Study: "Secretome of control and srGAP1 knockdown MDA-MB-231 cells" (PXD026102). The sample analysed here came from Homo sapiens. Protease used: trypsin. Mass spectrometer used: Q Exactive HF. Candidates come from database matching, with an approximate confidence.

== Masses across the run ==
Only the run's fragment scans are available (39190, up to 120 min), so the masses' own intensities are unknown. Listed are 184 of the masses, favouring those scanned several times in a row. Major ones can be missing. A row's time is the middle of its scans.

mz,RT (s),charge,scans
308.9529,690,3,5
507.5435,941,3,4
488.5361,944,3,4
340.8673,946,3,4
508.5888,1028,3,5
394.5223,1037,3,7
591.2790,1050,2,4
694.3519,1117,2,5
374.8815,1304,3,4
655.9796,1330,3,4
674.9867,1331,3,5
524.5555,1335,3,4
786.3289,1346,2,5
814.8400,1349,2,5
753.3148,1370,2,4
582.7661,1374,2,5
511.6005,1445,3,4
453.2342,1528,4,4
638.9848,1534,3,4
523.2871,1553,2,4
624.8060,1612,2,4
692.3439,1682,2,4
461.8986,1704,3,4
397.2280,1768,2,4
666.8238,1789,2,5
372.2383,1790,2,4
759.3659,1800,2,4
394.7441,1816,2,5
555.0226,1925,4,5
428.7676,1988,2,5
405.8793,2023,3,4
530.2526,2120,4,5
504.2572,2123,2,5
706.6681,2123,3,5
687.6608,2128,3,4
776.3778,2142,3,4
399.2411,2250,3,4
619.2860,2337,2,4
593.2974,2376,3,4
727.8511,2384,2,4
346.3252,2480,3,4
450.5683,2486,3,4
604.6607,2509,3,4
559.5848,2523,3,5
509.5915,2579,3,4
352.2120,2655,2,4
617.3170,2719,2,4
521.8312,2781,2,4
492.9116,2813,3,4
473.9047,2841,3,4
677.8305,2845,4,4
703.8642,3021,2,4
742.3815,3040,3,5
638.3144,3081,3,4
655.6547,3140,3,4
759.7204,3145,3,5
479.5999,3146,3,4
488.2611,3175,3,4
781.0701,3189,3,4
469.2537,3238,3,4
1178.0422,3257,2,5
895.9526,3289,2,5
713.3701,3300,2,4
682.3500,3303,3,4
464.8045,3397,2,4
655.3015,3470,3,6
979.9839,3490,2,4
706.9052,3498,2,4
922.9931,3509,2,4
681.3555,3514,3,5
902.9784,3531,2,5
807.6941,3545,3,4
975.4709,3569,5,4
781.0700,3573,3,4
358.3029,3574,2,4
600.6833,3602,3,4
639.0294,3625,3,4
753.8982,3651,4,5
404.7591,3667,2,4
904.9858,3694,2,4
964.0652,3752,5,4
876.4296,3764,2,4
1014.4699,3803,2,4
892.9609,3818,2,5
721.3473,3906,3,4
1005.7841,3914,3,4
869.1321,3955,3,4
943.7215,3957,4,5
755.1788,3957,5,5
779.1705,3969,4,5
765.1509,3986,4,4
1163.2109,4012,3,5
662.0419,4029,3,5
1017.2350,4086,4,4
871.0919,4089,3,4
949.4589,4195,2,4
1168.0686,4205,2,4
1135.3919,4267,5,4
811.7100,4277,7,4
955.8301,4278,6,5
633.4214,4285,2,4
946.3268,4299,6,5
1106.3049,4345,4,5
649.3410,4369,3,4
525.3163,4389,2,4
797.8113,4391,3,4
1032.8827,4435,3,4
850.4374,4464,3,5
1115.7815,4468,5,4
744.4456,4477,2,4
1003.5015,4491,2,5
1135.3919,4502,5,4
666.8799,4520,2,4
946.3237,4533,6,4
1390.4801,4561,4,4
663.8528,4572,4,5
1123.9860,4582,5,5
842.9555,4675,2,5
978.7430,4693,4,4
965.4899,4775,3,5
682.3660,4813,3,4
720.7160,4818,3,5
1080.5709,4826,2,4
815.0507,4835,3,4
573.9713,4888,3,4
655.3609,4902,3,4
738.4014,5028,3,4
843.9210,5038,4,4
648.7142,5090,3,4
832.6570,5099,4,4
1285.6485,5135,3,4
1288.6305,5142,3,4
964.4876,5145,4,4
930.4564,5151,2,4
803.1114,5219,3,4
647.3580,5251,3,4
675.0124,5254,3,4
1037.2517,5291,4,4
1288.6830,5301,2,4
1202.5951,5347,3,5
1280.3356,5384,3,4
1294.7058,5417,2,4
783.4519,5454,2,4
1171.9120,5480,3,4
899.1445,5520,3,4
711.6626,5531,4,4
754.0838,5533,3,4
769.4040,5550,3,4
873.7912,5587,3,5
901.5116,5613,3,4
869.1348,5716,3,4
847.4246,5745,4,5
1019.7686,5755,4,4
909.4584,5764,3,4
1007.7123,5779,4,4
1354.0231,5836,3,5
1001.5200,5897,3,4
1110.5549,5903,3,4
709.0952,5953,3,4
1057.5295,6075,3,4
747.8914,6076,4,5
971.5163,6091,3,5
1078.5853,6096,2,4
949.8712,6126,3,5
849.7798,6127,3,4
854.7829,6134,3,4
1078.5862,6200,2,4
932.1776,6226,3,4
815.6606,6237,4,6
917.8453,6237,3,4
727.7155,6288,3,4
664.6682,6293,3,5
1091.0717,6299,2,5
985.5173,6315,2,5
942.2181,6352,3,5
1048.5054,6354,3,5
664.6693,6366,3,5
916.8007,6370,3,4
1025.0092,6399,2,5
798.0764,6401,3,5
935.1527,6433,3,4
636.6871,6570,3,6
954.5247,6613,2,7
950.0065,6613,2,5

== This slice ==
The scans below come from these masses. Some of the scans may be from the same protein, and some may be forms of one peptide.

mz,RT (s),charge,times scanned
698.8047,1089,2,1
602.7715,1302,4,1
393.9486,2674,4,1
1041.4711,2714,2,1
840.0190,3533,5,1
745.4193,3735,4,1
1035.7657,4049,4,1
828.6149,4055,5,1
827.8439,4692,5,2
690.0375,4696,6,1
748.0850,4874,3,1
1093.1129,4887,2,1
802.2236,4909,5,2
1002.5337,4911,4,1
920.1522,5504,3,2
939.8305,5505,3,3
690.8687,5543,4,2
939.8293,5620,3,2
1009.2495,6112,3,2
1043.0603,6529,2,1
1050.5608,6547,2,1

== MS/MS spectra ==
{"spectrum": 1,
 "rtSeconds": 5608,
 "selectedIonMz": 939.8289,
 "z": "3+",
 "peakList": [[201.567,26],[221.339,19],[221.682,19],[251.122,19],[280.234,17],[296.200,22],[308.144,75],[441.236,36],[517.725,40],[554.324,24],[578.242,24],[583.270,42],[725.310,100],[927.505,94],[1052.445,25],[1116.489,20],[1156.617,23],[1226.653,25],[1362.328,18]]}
Ranked matches:
  (cam)-MFQNFPTELLLSLAVEPLTANFHK (0.35)
Protein: Gamma-glutamyl hydrolase (GGH, Q92820), if the peptide is right
Identified fragments:
- a2, 308.144
- int. PTEL, 441.236
- b4, 578.242
- b5, 725.310
- y8, 927.505
- b8, 1052.445
- y11, 1226.653

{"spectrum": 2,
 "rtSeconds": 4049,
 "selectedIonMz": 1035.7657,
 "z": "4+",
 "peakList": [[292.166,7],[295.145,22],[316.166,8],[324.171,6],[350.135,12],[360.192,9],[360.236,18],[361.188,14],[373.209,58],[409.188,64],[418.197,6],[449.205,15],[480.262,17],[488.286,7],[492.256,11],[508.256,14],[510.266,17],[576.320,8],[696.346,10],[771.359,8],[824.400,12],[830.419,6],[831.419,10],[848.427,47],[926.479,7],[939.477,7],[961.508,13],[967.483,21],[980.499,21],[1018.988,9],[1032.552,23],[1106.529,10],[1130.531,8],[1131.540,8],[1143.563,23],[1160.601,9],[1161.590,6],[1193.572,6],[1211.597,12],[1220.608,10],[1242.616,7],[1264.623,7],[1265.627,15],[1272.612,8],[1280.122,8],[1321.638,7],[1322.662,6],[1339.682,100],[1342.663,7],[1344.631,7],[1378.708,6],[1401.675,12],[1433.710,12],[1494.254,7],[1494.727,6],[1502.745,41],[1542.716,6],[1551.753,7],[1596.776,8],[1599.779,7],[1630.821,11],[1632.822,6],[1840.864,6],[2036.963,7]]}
Ranked matches:
  FFNVLTTNTDGKIEFISTMEGYKYPVYGVQWHPEK with an M+1 precursor (0.80)
  FFNVLTTN(deam)TDGKIEFISTMEGYKYPVYGVQWHPEK (0.10)
Protein: Gamma-glutamyl hydrolase (GGH, Q92820)
Identified fragments, assuming the first:
- int. YK, 292.166
- b2, 295.145
- int. EGY, 350.135
- int. YPV, 360.192
- int. FNV, 361.188
- y3, 373.209
- b3, 409.188
- int. TTNT, 418.197
- a4, 480.262
- int. KYPV, 488.286
- y4-H2O, 492.256
- b4, 508.256
- y4, 510.266
- y5, 696.346
- y6, 824.400
- y8, 980.499
- y18 2+, 1106.529
- y9, 1143.563
- y10, 1242.616
- y21 2+, 1280.122
- b12-NH3, 1321.638
- y11-NH3, 1322.662
- y11, 1339.682
- y22 2+, 1344.631
- y12, 1502.745
- b28-H2O 2+, 1599.779
- y13, 1630.821

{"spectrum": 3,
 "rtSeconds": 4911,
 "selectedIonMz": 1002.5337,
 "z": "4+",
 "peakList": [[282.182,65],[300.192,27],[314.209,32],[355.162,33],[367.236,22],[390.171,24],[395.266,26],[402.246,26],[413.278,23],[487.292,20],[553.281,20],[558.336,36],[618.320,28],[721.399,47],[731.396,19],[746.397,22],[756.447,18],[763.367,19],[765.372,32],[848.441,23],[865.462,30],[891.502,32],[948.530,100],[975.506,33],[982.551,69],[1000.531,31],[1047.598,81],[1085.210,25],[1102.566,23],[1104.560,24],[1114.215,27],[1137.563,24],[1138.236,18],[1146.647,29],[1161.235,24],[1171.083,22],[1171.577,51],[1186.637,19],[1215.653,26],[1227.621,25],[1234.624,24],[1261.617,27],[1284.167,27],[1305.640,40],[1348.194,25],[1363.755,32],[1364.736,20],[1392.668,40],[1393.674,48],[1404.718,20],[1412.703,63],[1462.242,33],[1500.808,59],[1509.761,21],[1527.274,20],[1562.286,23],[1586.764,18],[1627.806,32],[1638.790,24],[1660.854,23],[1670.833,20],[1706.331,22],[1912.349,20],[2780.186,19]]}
Ranked matches:
  IVSLLAASEAEVEQLLSERAPLTGHSC(cam)YPEALLHFR (0.90)
Protein: Legumain (LGMN, Q99538)
Identified fragments:
- b3-H2O, 282.182
- b3, 300.192
- int. SLL, 314.209
- b4-H2O, 395.266
- b4, 413.278
- y6, 756.447
- y12 2+, 765.372
- y8, 982.551
- y30 3+, 1137.563
- y31 3+, 1161.235
- y20 2+, 1171.083
- y20 2+ iso1, 1171.577
- y21 2+, 1227.621
- y22 2+, 1284.167
- y10, 1305.640
- y23 2+, 1348.194
- y11, 1392.668
- y11 iso1, 1393.674
- y24 2+, 1412.703
- y25 2+, 1462.242
- y27 2+, 1562.286
- y13, 1586.764

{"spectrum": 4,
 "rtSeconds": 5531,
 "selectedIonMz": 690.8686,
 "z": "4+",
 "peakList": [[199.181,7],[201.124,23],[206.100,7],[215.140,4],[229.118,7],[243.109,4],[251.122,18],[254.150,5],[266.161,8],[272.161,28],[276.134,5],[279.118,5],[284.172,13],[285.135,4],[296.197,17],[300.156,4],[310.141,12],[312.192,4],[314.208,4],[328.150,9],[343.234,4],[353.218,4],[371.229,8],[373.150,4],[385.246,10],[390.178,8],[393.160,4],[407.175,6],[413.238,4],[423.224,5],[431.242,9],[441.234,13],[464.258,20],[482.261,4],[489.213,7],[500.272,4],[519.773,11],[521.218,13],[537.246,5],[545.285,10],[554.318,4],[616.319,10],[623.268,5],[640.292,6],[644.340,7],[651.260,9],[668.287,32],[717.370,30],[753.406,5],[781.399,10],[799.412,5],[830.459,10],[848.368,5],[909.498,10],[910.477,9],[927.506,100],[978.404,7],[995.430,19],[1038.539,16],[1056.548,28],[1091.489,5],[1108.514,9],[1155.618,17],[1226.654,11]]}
Ranked matches:
  MFQNFPTELLLSLAVEPLTANFHK (0.99)
Protein: Gamma-glutamyl hydrolase (GGH, Q92820)
Identified fragments:
- int. LS, 201.124
- int. LT, 215.140
- int. VE, 229.118
- int. QN, 243.109
- a2, 251.122
- int. SLA-H2O, 254.150
- y2-H2O, 266.161
- int. SLA, 272.161
- int. FQ, 276.134
- b2, 279.118
- y2, 284.172
- int. FH, 285.135
- int. LLS-H2O, 296.197
- int. AVE, 300.156
- int. PTE-H2O, 310.141
- int. PLT, 312.192
- int. LLS, 314.208
- int. PTE, 328.150
- int. SLAV, 371.229
- int. LSLA, 385.246
- int. FQN, 390.178
- b3, 407.175
- int. LAVE, 413.238
- y3, 431.242
- int. PTEL, 441.234
- y8 2+, 464.258
- y9-H2O 2+, 519.773
- b4, 521.218
- int. FQNF, 537.246
- y4, 545.285
- int. PTELL, 554.318
- y5, 616.319
- a5, 640.292
- int. PLTANF, 644.340
- b5-NH3, 651.260
- b5, 668.287
- y6, 717.370
- y7, 830.459
- y8-H2O, 909.498
- y8-NH3, 910.477
- y8, 927.506
- b8-NH3, 978.404
- b8, 995.430
- y9-H2O, 1038.539
- y9, 1056.548
- b9-NH3, 1091.489
- b9, 1108.514
- y10, 1155.618
- y11, 1226.654

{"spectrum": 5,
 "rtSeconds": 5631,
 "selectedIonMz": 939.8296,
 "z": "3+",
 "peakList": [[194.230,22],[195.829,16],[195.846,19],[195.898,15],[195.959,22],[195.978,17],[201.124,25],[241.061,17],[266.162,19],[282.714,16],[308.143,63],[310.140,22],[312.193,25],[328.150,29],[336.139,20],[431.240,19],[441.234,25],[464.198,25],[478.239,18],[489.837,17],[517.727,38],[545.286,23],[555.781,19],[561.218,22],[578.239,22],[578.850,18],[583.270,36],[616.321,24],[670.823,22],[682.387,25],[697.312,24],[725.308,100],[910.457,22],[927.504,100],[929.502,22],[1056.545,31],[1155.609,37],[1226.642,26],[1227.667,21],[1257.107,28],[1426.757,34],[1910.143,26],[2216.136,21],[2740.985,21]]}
Against scan 4, the neutral mass is about 57.02 Da heavier. Recurring here: scan 4's y3, y4, y5, y8, y9, y10 and y11. Moved by the same mass: scan 4's b2 to 336.139, b3 to 464.198, b4 to 578.239, b5 to 725.308.
Ranked matches:
  (cam)-MFQNFPTELLLSLAVEPLTANFHK (0.65)
  M(cam)FQNFPTELLLSLAVEPLTANFHK (0.10)
Protein: Gamma-glutamyl hydrolase (GGH, Q92820), if the peptide is right
Identified fragments, assuming the first:
- int. LS, 201.124
- y2-H2O, 266.162
- a2, 308.143
- int. PTE-H2O, 310.140
- int. PLT, 312.193
- int. PTE, 328.150
- b2, 336.139
- y3, 431.240
- int. PTEL, 441.234
- b3, 464.198
- y4, 545.286
- b4-NH3, 561.218
- b4, 578.239
- y5, 616.321
- a5, 697.312
- b5, 725.308
- y8, 927.504
- y9, 1056.545
- y10, 1155.609
- y11, 1226.642
- y13, 1426.757

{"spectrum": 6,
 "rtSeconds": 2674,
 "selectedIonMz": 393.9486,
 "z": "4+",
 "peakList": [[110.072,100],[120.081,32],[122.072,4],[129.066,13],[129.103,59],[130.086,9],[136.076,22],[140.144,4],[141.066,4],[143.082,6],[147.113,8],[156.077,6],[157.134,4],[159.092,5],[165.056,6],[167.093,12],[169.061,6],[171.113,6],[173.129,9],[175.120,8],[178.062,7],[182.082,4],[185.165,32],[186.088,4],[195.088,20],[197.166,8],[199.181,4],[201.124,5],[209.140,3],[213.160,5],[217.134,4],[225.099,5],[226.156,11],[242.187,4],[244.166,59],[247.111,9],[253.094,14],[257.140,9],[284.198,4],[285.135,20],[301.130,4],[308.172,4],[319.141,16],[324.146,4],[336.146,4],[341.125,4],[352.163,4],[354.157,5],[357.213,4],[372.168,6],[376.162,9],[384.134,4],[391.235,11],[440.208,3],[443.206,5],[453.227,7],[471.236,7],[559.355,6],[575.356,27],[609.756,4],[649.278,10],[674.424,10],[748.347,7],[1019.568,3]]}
Ranked matches:
  IKLSMDHVC(cam)LGHY (0.99)
Protein: Legumain (LGMN, Q99538)
Identified fragments:
- immonium H, 110.072
- immonium Y, 136.076
- y1, 182.082
- b2, 242.187
- y2-H2O, 301.130
- int. LGH, 308.172
- y2, 319.141
- int. DHV, 352.163
- y3, 376.162
- int. MDH, 384.134
- y7 2+, 443.206
- y4-H2O, 471.236
- y10 2+, 609.756
- y5, 649.278
- y6, 748.347

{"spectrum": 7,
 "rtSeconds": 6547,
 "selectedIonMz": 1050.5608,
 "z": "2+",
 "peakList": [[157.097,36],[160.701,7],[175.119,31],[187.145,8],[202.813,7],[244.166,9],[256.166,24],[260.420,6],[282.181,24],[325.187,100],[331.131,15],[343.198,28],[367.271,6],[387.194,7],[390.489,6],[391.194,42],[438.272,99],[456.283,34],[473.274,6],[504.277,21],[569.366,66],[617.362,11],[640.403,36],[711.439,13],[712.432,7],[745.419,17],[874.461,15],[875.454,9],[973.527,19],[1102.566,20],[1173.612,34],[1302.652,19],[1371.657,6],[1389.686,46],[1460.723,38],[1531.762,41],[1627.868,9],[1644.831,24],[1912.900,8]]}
Ranked matches:
  (carb)-IVSLLAASEAEVEQLLSER (0.90)
Protein: Legumain (LGMN, Q99538)
Identified fragments:
- b1, 157.097
- y1, 175.119
- b2, 256.166
- b3-H2O, 325.187
- b3, 343.198
- y3, 391.194
- b4-H2O, 438.272
- b4, 456.283
- y4, 504.277
- b5, 569.366
- y5, 617.362
- b6, 640.403
- b7, 711.439
- y6, 745.419
- y7, 874.461
- y8, 973.527
- y9, 1102.566
- y10, 1173.612
- y11, 1302.652
- y12, 1389.686
- y13, 1460.723
- y14, 1531.762
- y15, 1644.831

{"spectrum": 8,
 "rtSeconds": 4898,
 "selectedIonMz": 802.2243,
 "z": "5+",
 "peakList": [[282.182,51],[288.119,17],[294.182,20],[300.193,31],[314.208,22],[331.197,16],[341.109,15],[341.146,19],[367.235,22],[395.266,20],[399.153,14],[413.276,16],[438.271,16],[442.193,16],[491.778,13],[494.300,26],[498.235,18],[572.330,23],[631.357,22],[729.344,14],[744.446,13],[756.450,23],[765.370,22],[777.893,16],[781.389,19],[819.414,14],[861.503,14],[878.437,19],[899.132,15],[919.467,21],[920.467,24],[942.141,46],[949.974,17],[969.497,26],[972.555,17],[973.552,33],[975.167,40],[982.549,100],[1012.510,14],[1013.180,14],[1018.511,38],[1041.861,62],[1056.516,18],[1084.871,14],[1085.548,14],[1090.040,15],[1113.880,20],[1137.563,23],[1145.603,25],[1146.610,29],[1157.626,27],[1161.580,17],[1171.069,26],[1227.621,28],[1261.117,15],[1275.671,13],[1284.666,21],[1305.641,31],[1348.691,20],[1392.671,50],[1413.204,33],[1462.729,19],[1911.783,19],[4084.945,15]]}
Same neutral mass as scan 3, in a different charge state and at about the same time. Shared peaks include that scan's y6, y8, y10, y11, y12 2+, y20 2+, y21 2+ and y30 3+.
Ranked matches:
  IVSLLAASEAEVEQLLSERAPLTGHSC(cam)YPEALLHFR (0.99)
Protein: Legumain (LGMN, Q99538)
Identified fragments:
- b3-H2O, 282.182
- int. ASE, 288.119
- b3, 300.193
- int. SLL, 314.208
- b4-H2O, 395.266
- b4, 413.276
- y8 2+, 491.778
- y4, 572.330
- y6, 756.450
- y12 2+, 765.370
- y23 3+, 899.132
- y24 3+, 942.141
- y25 3+, 975.167
- y8, 982.549
- y27 3+, 1041.861
- y28 3+, 1084.871
- y29 3+, 1113.880
- y30 3+, 1137.563
- y9, 1145.603
- y9 iso1, 1146.610
- y20 2+, 1171.069
- y21 2+, 1227.621
- y10, 1305.641
- y11, 1392.671

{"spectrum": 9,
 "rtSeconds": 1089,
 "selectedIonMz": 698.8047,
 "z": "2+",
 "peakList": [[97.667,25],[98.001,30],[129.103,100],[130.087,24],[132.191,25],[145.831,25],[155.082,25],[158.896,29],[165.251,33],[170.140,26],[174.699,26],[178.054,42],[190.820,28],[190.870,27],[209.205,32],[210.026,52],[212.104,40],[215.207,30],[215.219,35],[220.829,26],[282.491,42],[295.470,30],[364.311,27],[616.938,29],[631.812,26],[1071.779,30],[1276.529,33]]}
Ranked matches:
  KSVGGDSDTEDMR (0.60)
Protein: Protein TASOR (TASOR, Q9UK61), if the peptide is right
Identified fragments: none

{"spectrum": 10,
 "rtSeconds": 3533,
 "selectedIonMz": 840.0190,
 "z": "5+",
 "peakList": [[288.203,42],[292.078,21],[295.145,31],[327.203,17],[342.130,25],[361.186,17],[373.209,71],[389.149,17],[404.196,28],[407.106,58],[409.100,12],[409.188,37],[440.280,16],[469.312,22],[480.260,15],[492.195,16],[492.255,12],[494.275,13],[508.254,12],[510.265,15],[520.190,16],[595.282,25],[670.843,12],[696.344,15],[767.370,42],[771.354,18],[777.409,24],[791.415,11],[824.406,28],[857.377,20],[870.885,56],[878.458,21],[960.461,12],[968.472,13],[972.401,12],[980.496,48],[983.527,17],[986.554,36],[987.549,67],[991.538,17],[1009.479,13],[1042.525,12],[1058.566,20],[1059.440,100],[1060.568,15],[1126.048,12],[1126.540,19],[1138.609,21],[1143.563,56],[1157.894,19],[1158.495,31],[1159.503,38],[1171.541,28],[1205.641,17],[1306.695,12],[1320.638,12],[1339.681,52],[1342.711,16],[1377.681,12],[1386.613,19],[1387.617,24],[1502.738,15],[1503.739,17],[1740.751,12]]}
Ranked matches:
  FFNVLTTNTDGK(cam)IEFISTMEGYKYPVYGVQWHPEK (0.05)
  FFNVLTTNTDGKIEFISTMEGYK(cam)YPVYGVQWHPEK (0.05)
  FFNVLTTNTD(cam)GKIEFISTMEGYKYPVYGVQWHPEK (0.05)
  FFNVLTTNTDGKIEFISTME(cam)GYKYPVYGVQWHPEK (0.05)
Protein: Gamma-glutamyl hydrolase (GGH, Q92820), if the peptide is right
Identified fragments, assuming the first:
- b2, 295.145
- int. NVL, 327.203
- int. FNV, 361.186
- y3, 373.209
- y6-NH3 2+, 404.196
- b3, 409.188
- a4, 480.260
- y4-H2O, 492.255
- b4, 508.254
- y4, 510.265
- y5, 696.344
- y6, 824.406
- y8, 980.496
- y9-NH3, 1126.540
- y9, 1143.563
- y11, 1339.681
- b12-H2O, 1377.681
- y12, 1502.738
- y12 iso1, 1503.739

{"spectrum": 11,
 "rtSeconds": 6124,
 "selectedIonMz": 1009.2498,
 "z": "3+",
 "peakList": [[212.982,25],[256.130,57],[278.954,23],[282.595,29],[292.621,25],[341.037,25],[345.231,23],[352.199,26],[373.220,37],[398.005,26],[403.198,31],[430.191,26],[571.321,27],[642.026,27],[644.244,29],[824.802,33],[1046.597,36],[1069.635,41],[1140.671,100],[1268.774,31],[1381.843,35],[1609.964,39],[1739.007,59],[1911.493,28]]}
Ranked matches:
  TATFAISILQQIELDLKATQALVLAPTR (0.90)
Protein: Eukaryotic initiation factor 4A-I (EIF4A1, P60842)
Identified fragments:
- b3-H2O, 256.130
- y3, 373.220
- b4-H2O, 403.198
- b10, 1046.597
- y10, 1069.635
- y11, 1140.671
- y12, 1268.774
- y13, 1381.843
- y15, 1609.964
- y16, 1739.007

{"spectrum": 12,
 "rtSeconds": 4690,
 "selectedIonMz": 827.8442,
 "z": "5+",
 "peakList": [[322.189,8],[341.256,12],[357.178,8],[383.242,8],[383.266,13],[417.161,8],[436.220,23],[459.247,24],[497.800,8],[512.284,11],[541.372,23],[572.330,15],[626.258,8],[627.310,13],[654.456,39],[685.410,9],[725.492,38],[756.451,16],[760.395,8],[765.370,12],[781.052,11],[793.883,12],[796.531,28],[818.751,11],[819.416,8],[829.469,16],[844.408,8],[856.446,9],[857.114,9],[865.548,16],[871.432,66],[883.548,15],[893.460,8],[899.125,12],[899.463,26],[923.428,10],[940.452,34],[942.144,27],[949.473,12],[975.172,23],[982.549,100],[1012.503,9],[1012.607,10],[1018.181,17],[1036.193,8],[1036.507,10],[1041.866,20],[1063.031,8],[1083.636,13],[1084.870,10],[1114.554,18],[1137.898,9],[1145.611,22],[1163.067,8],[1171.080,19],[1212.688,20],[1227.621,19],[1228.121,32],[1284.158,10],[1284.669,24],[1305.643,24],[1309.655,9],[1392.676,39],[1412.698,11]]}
Compared with scan 3, this peptide measures about 128.08 Da heavier. Recurring here: scan 3's y6, y8, y10, y11, y12 2+, y20 2+, y21 2+ and y22 2+.
Ranked matches:
  KIVSLLAASEAEVEQLLSERAPLTGHSC(cam)YPEALLHFR (0.99)
Protein: Legumain (LGMN, Q99538)
Identified fragments:
- y2, 322.189
- b3, 341.256
- int. VEQ, 357.178
- int. SEAE, 417.161
- y3, 459.247
- b10-H2O 2+, 497.800
- b5, 541.372
- y4, 572.330
- b6, 654.456
- y5, 685.410
- b7, 725.492
- y6, 756.451
- y12 2+, 765.370
- y20 3+, 781.052
- y13 2+, 793.883
- b8, 796.531
- y21 3+, 818.751
- y14 2+, 844.408
- y22 3+, 856.446
- b9-H2O, 865.548
- y23 3+, 899.125
- y23 3+ iso1, 899.463
- y24 3+, 942.144
- y16 2+, 949.473
- y25 3+, 975.172
- y8, 982.549
- b10, 1012.607
- y26 3+, 1018.181
- y27 3+, 1041.866
- y18 2+, 1063.031
- b11, 1083.636
- y28 3+, 1084.870
- y9, 1145.611
- y20 2+, 1171.080
- b12, 1212.688
- y21 2+, 1227.621
- y21 2+ iso1, 1228.121
- y22 2+, 1284.158
- y22 2+ iso1, 1284.669
- y10, 1305.643
- y11, 1392.676

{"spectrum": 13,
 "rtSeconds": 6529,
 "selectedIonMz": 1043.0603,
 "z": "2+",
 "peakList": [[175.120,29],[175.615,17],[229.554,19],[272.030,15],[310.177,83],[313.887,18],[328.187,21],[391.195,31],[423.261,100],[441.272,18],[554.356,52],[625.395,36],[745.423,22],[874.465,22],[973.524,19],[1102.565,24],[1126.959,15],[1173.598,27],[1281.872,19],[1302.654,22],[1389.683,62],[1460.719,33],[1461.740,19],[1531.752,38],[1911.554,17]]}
Compared with scan 7, the neutral mass is about 15.00 Da lighter. The peaks in common include that scan's y7, y8, y9, y10, y11, y12, y13 and y14. Moved by the same mass: scan 7's b3 to 328.187, b4 to 441.272, b5 to 554.356, b6 to 625.395.
Ranked matches:
  (fo)-IVSLLAASEAEVEQLLSER (0.90)
Protein: Legumain (LGMN, Q99538)
Identified fragments:
- y1, 175.120
- b3-H2O, 310.177
- b3, 328.187
- y3, 391.195
- b4-H2O, 423.261
- b4, 441.272
- b5, 554.356
- b6, 625.395
- y6, 745.423
- y7, 874.465
- y8, 973.524
- y9, 1102.565
- y10, 1173.598
- y11, 1302.654
- y12, 1389.683
- y13, 1460.719
- y14, 1531.752

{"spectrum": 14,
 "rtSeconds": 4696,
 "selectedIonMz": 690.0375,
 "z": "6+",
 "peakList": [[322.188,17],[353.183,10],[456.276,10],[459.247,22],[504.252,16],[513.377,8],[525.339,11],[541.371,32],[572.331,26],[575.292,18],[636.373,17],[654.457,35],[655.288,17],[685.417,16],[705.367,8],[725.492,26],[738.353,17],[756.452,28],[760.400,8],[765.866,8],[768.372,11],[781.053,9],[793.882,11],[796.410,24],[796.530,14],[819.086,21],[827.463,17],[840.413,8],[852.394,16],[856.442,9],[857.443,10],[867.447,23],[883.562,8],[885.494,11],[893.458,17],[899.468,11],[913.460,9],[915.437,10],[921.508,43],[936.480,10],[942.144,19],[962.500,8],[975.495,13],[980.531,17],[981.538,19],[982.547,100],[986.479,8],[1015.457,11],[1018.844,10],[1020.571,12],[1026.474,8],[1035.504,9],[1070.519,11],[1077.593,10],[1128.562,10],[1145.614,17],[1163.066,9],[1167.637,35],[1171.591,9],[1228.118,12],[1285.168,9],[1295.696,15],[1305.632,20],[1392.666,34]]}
The same neutral mass as scan 12, in a different charge state and at about the same time. Recurring here: that scan's y8, y9, y10, y11, y13 2+, y20 3+, y22 3+ and y24 3+.
Ranked matches:
  KIVSLLAASEAEVEQLLSERAPLTGHSC(cam)YPEALLHFR (0.99)
Protein: Legumain (LGMN, Q99538)
Identified fragments:
- y2, 322.188
- y3, 459.247
- a5, 513.377
- b5, 541.371
- y4, 572.331
- b6, 654.457
- y5, 685.417
- b7, 725.492
- y6, 756.452
- y20 3+, 781.053
- y13 2+, 793.882
- b8, 796.530
- y22 3+, 856.442
- b9, 883.562
- y7, 885.494
- y24 3+, 942.144
- y8, 982.547
- y9, 1145.614
- y10, 1305.632
- y11, 1392.666
Probably mixed in: RWLPAGDALLQMITIHLPSPVTAQK/4 at m/z 689.89, with b7 796.410, y8 827.463, b8 867.447, b9 980.531

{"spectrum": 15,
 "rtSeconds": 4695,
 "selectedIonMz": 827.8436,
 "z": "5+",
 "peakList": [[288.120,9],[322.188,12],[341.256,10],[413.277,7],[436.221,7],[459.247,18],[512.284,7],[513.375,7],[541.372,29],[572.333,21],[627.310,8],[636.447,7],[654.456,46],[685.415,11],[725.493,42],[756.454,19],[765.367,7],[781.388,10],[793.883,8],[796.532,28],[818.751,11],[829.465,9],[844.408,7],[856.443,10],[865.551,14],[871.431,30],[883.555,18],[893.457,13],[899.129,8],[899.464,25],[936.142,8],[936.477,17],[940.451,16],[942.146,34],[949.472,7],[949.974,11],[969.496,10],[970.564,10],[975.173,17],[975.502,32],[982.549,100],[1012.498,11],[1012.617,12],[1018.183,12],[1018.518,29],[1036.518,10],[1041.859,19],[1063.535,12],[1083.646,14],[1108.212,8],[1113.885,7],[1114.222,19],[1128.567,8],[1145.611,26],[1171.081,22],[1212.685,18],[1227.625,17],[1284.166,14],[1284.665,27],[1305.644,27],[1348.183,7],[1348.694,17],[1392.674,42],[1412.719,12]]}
Same neutral mass as scan 14, at another charge and at about the same time. Recurring here: that scan's y6, y8, y9, y10, y11, y13 2+, y22 3+ and y24 3+.
Ranked matches:
  KIVSLLAASEAEVEQLLSERAPLTGHSC(cam)YPEALLHFR (0.99)
Protein: Legumain (LGMN, Q99538)
Identified fragments:
- int. ASE, 288.120
- y2, 322.188
- b3, 341.256
- int. IVSL, 413.277
- y3, 459.247
- a5, 513.375
- b5, 541.372
- y4, 572.333
- b6-H2O, 636.447
- b6, 654.456
- y5, 685.415
- b7, 725.493
- y6, 756.454
- y12 2+, 765.367
- y13 2+, 793.883
- b8, 796.532
- y21 3+, 818.751
- y14 2+, 844.408
- y22 3+, 856.443
- b9-H2O, 865.551
- b9, 883.555
- y23 3+, 899.129
- y23 3+ iso1, 899.464
- y24 3+, 942.146
- y16 2+, 949.472
- y16 2+ iso1, 949.974
- y25 3+, 975.173
- y25 3+ iso1, 975.502
- y8, 982.549
- y26 3+, 1018.183
- y26 3+ iso1, 1018.518
- y27 3+, 1041.859
- b11, 1083.646
- y29 3+, 1113.885
- y29 3+ iso1, 1114.222
- y9, 1145.611
- y20 2+, 1171.081
- b12, 1212.685
- y21 2+, 1227.625
- y22 2+, 1284.166
- y22 2+ iso1, 1284.665
- y10, 1305.644
- y23 2+, 1348.183
- y23 2+ iso1, 1348.694
- y11, 1392.674
- y24 2+, 1412.719

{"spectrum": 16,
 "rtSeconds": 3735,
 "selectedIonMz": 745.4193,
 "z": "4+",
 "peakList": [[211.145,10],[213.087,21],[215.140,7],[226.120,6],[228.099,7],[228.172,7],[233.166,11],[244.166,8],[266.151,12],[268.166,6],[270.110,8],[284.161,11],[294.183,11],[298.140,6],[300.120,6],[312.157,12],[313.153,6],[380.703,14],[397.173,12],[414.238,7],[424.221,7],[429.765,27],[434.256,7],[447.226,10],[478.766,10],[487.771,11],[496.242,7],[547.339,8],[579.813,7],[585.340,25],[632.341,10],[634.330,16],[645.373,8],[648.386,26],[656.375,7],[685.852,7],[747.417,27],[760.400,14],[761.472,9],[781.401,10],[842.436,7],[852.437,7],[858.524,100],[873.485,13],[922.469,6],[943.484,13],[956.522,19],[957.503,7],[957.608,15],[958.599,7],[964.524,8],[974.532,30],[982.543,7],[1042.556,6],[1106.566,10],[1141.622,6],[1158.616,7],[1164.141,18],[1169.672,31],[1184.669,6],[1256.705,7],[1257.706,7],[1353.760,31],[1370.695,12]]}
Ranked matches:
  ASSPVPLPPVTHLDLTPSPDVPLTIMKR (0.90)
Protein: Legumain (LGMN, Q99538)
Identified fragments:
- b3-H2O, 228.099
- int. SPV-H2O, 266.151
- int. SPV, 284.161
- int. PVP, 294.183
- int. SPD, 300.120
- int. PDV, 312.157
- int. PSPD, 397.173
- b5-H2O, 424.221
- y7 2+, 429.765
- y3, 434.256
- int. PSPDV, 496.242
- y4, 547.339
- y10 2+, 585.340
- int. PPVTHL, 645.373
- y5, 648.386
- y6, 761.472
- y7, 858.524
- y21 2+, 1164.141
- y10, 1169.672
- y11, 1256.705
- y11 iso1, 1257.706
- y12, 1353.760

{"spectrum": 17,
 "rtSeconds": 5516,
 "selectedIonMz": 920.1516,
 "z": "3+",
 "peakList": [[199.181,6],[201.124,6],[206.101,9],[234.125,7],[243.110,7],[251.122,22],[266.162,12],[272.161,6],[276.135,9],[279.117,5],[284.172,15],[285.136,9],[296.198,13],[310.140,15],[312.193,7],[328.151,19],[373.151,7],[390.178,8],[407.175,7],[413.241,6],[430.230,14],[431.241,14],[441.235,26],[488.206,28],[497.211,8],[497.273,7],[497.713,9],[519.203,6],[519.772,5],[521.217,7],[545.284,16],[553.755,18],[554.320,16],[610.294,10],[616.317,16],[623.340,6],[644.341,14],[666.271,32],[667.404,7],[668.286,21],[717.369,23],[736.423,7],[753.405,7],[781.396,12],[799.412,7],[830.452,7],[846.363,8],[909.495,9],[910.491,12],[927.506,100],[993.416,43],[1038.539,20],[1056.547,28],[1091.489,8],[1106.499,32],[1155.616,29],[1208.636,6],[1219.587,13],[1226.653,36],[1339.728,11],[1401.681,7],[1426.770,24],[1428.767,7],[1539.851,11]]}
Against scan 4, this peptide measures about 2.01 Da lighter. Recurring here: scan 4's y4, y5, y6, y7, y8, y9, y10 and y11. Shifted by that mass: that scan's b8 to 993.416, b9 to 1106.499.
Ranked matches:
  MFQNFP(ox)T(-h2o)ELLLSLAVEPLTANFHK (0.85)
Protein: Gamma-glutamyl hydrolase (GGH, Q92820)
Identified fragments:
- int. LS, 201.124
- int. QN, 243.110
- a2, 251.122
- y2-H2O, 266.162
- int. SLA, 272.161
- int. FQ, 276.135
- b2, 279.117
- y2, 284.172
- int. FH, 285.136
- int. PLT, 312.193
- int. FQN, 390.178
- b3, 407.175
- int. LAVE, 413.241
- y3, 431.241
- int. EPLT, 441.235
- int. PLTAN, 497.273
- y9-H2O 2+, 519.772
- b4, 521.217
- y4, 545.284
- y5, 616.317
- int. PLTANF, 644.341
- b5, 668.286
- y6, 717.369
- y7, 830.452
- b7-H2O, 846.363
- y8-H2O, 909.495
- y8, 927.506
- b8, 993.416
- y9-H2O, 1038.539
- y9, 1056.547
- b9, 1106.499
- y10, 1155.616
- y11-H2O, 1208.636
- b10, 1219.587
- y11, 1226.653
- y12, 1339.728
- b12-H2O, 1401.681
- y13, 1426.770
- y14, 1539.851

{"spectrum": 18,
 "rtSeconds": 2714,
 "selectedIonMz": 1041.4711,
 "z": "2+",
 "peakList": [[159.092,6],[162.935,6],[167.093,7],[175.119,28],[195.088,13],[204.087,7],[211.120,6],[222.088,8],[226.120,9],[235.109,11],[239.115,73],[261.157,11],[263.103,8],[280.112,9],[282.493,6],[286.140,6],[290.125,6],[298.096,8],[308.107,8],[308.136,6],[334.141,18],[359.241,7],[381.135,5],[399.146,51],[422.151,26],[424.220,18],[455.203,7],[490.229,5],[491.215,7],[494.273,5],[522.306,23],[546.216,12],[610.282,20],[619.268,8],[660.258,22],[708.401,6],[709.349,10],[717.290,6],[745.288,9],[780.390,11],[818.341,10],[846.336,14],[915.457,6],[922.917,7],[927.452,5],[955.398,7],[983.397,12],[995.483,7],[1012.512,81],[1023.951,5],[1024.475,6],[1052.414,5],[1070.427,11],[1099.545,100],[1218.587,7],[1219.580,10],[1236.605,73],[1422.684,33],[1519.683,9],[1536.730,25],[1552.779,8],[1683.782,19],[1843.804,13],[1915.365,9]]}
Ranked matches:
  THC(cam)FNWHSPTYEYALR (0.99)
Protein: Legumain (LGMN, Q99538)
Identified fragments:
- immonium W, 159.092
- y1, 175.119
- a2, 211.120
- int. YA, 235.109
- b2, 239.115
- int. C(cam)F-CO, 280.112
- int. SPT, 286.140
- int. HC(cam), 298.096
- int. C(cam)F, 308.107
- y3, 359.241
- b3-H2O, 381.135
- b3, 399.146
- int. C(cam)FN, 422.151
- int. PTYE, 491.215
- y4, 522.306
- b4, 546.216
- b5, 660.258
- a6, 818.341
- b6, 846.336
- y7, 915.457
- a7, 955.398
- b7, 983.397
- y8-NH3, 995.483
- y8, 1012.512
- b8-H2O, 1052.414
- b8, 1070.427
- y9, 1099.545
- y10-H2O, 1218.587
- y10-NH3, 1219.580
- y10, 1236.605
- y11, 1422.684
- y12, 1536.730
- y13, 1683.782

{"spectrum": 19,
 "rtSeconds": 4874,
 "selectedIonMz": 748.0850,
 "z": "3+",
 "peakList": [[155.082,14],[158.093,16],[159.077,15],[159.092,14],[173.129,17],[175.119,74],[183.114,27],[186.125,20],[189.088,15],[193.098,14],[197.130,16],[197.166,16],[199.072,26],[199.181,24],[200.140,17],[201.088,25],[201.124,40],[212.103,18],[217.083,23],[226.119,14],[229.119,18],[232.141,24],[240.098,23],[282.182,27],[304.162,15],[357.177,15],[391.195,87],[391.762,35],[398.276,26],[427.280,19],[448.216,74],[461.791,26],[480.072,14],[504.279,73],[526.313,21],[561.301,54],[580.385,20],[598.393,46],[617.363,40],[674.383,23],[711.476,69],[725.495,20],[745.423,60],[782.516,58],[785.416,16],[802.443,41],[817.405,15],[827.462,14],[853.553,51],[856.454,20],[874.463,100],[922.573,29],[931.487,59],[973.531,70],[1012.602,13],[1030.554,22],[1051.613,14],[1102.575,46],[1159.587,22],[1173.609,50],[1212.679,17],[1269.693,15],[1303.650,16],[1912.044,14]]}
Compared with scan 7, the neutral mass is about 142.13 Da heavier. Recurring here: that scan's y3, y4, y5, y6, y7, y8, y9 and y10. Moved by the same mass: that scan's b5 to 711.476 (b6 here), b6 to 782.516 (b7 here), b7 to 853.553 (b8 here).
Ranked matches:
  (cam)-KIVSLLAASEAEVEQLLSER (0.80)
  K(cam)IVSLLAASEAEVEQLLSER (0.10)
Protein: Legumain (LGMN, Q99538)
Identified fragments, assuming the first:
- y1-NH3, 158.093
- int. AS, 159.077
- int. SL-CO, 173.129
- y1, 175.119
- int. SL-H2O, 183.114
- b1, 186.125
- int. SE-CO, 189.088
- int. SE-H2O, 199.072
- int. EA, 201.088
- int. SL, 201.124
- int. SE, 217.083
- int. EV, 229.119
- b2-NH3, 282.182
- y2, 304.162
- int. VEQ, 357.177
- y3, 391.195
- b7 2+, 391.762
- b3, 398.276
- b8 2+, 427.280
- b9-H2O 2+, 461.791
- y4, 504.279
- b10-H2O 2+, 526.313
- b5-H2O, 580.385
- b5, 598.393
- y5, 617.363
- b6, 711.476
- y6, 745.423
- b7, 782.516
- b8, 853.553
- y7-H2O, 856.454
- y7, 874.463
- b9-H2O, 922.573
- y8, 973.531
- b10-H2O, 1051.613
- y9, 1102.575
- y10, 1173.609

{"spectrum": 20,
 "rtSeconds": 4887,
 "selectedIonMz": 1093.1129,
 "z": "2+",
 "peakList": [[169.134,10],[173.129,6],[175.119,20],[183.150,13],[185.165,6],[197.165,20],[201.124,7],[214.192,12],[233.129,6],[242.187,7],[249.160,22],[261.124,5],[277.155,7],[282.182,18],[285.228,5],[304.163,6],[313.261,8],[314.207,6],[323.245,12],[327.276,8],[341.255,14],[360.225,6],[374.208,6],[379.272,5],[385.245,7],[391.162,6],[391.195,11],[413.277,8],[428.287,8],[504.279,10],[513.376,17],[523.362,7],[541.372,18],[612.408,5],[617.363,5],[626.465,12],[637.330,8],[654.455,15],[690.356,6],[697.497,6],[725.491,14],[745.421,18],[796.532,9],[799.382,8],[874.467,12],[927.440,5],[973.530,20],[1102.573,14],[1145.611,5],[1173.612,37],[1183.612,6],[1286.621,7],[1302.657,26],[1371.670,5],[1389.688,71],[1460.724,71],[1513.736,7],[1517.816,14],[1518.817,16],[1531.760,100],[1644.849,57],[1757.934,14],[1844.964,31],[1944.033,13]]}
Relative to scan 14, this peptide measures about 1949.97 Da lighter. Recurring here: that scan's b5, b6, b7 and b8.
Ranked matches:
  KIVSLLAASEAEVEQLLSER (0.99)
Protein: Legumain (LGMN, Q99538)
Identified fragments:
- int. SL-CO, 173.129
- y1, 175.119
- int. SL, 201.124
- a2, 214.192
- b2, 242.187
- y2, 304.163
- a3, 313.261
- int. SLL, 314.207
- b3-H2O, 323.245
- b3, 341.255
- int. SLLA, 385.245
- y3, 391.195
- int. IVSL, 413.277
- b4, 428.287
- y4, 504.279
- a5, 513.376
- b5-H2O, 523.362
- b5, 541.372
- y5, 617.363
- a6, 626.465
- b6, 654.455
- a7, 697.497
- b7, 725.491
- y6, 745.421
- b8, 796.532
- y7, 874.467
- y8, 973.530
- y9, 1102.573
- y10, 1173.612
- y11, 1302.657
- y12-H2O, 1371.670
- y12, 1389.688
- y13, 1460.724
- y14, 1531.760
- y15, 1644.849
- y16, 1757.934
- y17, 1844.964
- y18, 1944.033

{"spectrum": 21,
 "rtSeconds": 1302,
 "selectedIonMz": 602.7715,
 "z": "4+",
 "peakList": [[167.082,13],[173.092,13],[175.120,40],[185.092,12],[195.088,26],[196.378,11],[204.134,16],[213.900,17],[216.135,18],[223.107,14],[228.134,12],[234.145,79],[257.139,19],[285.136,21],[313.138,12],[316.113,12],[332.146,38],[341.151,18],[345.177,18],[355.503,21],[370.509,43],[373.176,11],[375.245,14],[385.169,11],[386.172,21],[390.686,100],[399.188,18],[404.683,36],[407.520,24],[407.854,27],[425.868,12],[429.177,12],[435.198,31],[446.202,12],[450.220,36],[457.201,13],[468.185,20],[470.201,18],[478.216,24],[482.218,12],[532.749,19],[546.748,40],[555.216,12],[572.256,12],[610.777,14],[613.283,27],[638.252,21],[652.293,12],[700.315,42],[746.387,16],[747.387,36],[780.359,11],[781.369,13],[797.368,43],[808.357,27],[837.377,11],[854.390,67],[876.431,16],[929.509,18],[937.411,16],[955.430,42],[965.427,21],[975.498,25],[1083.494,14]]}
Ranked matches:
  HGESGSM(cam)AVFHQTQGPSYSESK (0.25)
  HGESGSMAVFH(cam)QTQGPSYSESK (0.10)
Protein: Poliovirus receptor (PVR, P15151), if the peptide is right
Identified fragments, assuming the first:
- y3-H2O 2+, 173.092
- b2, 195.088
- y2-H2O, 216.135
- y2, 234.145
- y3-H2O, 345.177
- y7 2+, 399.188
- y4, 450.220
- b9 2+, 457.201
- b5, 468.185
- b6, 555.216
- y5, 613.283
- y6, 700.315
- y7, 797.368
- y8, 854.390
- y9-NH3, 965.427
- y10, 1083.494

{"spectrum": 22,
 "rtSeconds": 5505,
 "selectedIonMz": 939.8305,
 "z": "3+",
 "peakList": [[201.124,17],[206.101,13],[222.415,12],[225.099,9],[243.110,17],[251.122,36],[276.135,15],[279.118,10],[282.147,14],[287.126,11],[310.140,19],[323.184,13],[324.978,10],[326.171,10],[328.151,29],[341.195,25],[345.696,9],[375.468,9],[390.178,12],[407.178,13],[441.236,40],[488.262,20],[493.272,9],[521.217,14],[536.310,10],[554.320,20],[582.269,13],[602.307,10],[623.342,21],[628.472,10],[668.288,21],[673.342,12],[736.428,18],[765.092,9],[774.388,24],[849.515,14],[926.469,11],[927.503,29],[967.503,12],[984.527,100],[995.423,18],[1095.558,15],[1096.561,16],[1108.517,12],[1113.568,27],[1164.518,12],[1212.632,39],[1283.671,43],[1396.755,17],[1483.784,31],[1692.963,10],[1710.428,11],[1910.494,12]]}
Against scan 4, the neutral mass is about 57.02 Da heavier. Shared peaks include that scan's b2, b3, b4, b5, b8 and b9. Moved by the same mass: scan 4's y2 to 341.195, y3 to 488.262, y4 to 602.307, y5 to 673.342, y6 to 774.388.
Ranked matches:
  MFQNFPTELLLSLAVEPLTANFH(cam)K (0.75)
Protein: Gamma-glutamyl hydrolase (GGH, Q92820), if the peptide is right
Identified fragments:
- int. LS, 201.124
- int. QN, 243.110
- a2, 251.122
- int. FQ, 276.135
- b2, 279.118
- int. PTE-H2O, 310.140
- y2-H2O, 323.184
- int. VEP, 326.171
- int. PTE, 328.151
- y2, 341.195
- int. FQN, 390.178
- b3, 407.178
- int. PTEL, 441.236
- y3, 488.262
- b4, 521.217
- int. PTELL, 554.320
- y4, 602.307
- b5, 668.288
- y5, 673.342
- y6, 774.388
- y8-NH3, 967.503
- y8, 984.527
- b8, 995.423
- y9-H2O, 1095.558
- y9-NH3, 1096.561
- b9, 1108.517
- y9, 1113.568
- y10, 1212.632
- y11, 1283.671
- y12, 1396.755
- y13, 1483.784

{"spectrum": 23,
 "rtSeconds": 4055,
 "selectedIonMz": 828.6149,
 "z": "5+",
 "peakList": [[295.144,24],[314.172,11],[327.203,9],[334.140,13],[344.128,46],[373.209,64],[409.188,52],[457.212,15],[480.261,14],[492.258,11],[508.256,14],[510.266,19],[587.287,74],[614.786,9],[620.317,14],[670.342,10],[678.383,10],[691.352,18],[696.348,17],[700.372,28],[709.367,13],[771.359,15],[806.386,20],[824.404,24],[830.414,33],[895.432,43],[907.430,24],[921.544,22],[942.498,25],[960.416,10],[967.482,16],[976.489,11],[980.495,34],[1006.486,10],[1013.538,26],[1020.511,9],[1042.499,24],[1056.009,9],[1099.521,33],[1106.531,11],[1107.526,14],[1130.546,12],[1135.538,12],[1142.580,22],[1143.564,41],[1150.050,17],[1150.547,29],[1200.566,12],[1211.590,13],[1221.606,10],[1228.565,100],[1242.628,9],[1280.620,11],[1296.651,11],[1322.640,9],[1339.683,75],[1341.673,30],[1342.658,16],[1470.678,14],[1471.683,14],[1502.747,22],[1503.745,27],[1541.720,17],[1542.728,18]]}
Ranked matches:
  FFNVLTTNTDGKIEFISTMEGYKYPVYGVQWHPEK (0.90)
Protein: Gamma-glutamyl hydrolase (GGH, Q92820)
Identified fragments:
- b2, 295.144
- int. NVL, 327.203
- y3, 373.209
- b3, 409.188
- a4, 480.261
- y4-H2O, 492.258
- b4, 508.256
- y4, 510.266
- y11 2+, 670.342
- y5, 696.348
- y6, 824.404
- y8, 980.495
- b9-H2O, 1020.511
- y17 2+, 1056.009
- y18 2+, 1106.531
- b10-H2O, 1135.538
- y9, 1143.564
- y19 2+, 1150.050
- y19 2+ iso1, 1150.547
- y10, 1242.628
- y11, 1339.683
- y12, 1502.747
- y12 iso1, 1503.745
Probably mixed in: IREYFGEFGEIEAIELPMDPK/3 at m/z 828.41, with y5 587.287, y6 700.372, b5 709.367, b7 895.432, y8 942.498, y9 1013.538, b8 1042.499, b9 1099.521, y10 1142.580, b10 1228.565, b13 1541.720

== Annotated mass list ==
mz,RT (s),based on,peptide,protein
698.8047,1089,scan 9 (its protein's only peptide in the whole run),KSVGGDSDTEDMR (uncertain),"TASOR, if the peptide is right (rests on one peptide)"
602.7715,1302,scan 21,HGESGSM(cam)AVFHQTQGPSYSESK (only a guess),"PVR, if the peptide is right"
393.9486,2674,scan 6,IKLSMDHVC(cam)LGHY,LGMN
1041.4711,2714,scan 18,THC(cam)FNWHSPTYEYALR,LGMN
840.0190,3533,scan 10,FFNVLTTNTDGK(cam)IEFISTMEGYKYPVYGVQWHPEK (only a guess),"GGH, if the peptide is right"
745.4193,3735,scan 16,ASSPVPLPPVTHLDLTPSPDVPLTIMKR,LGMN
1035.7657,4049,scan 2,FFNVLTTNTDGKIEFISTMEGYKYPVYGVQWHPEK with an M+1 precursor (uncertain),GGH
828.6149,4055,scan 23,FFNVLTTNTDGKIEFISTMEGYKYPVYGVQWHPEK,GGH
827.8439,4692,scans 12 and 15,KIVSLLAASEAEVEQLLSERAPLTGHSC(cam)YPEALLHFR,LGMN
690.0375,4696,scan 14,KIVSLLAASEAEVEQLLSERAPLTGHSC(cam)YPEALLHFR,LGMN
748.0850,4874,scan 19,(cam)-KIVSLLAASEAEVEQLLSER (site uncertain),LGMN
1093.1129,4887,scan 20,KIVSLLAASEAEVEQLLSER,LGMN
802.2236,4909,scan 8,IVSLLAASEAEVEQLLSERAPLTGHSC(cam)YPEALLHFR,LGMN
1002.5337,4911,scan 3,IVSLLAASEAEVEQLLSERAPLTGHSC(cam)YPEALLHFR,LGMN
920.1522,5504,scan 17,MFQNFP(ox)T(-h2o)ELLLSLAVEPLTANFHK,GGH
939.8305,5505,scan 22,MFQNFPTELLLSLAVEPLTANFH(cam)K (uncertain),"GGH, if the peptide is right"
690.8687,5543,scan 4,MFQNFPTELLLSLAVEPLTANFHK,GGH
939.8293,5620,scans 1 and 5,(cam)-MFQNFPTELLLSLAVEPLTANFHK (uncertain),"GGH, if the peptide is right"
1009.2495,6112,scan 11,TATFAISILQQIELDLKATQALVLAPTR,EIF4A1
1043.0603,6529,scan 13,(fo)-IVSLLAASEAEVEQLLSER,LGMN
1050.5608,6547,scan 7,(carb)-IVSLLAASEAEVEQLLSER,LGMN

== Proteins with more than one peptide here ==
- Scans 2, 4, 17 and 23: 2 peptides of Gamma-glutamyl hydrolase (GGH, Q92820). These scans cover residues 173-196 and 213-247 of its 318 residues. Scans 1, 5, 10 and 22 may belong here too.
- Scans 3, 6, 7, 8, 12, 13, 14, 15, 16, 18, 19 and 20: 7 peptides of Legumain (LGMN, Q99538). These scans cover residues 290-317, 351-403 and 421-433 of its 433 residues.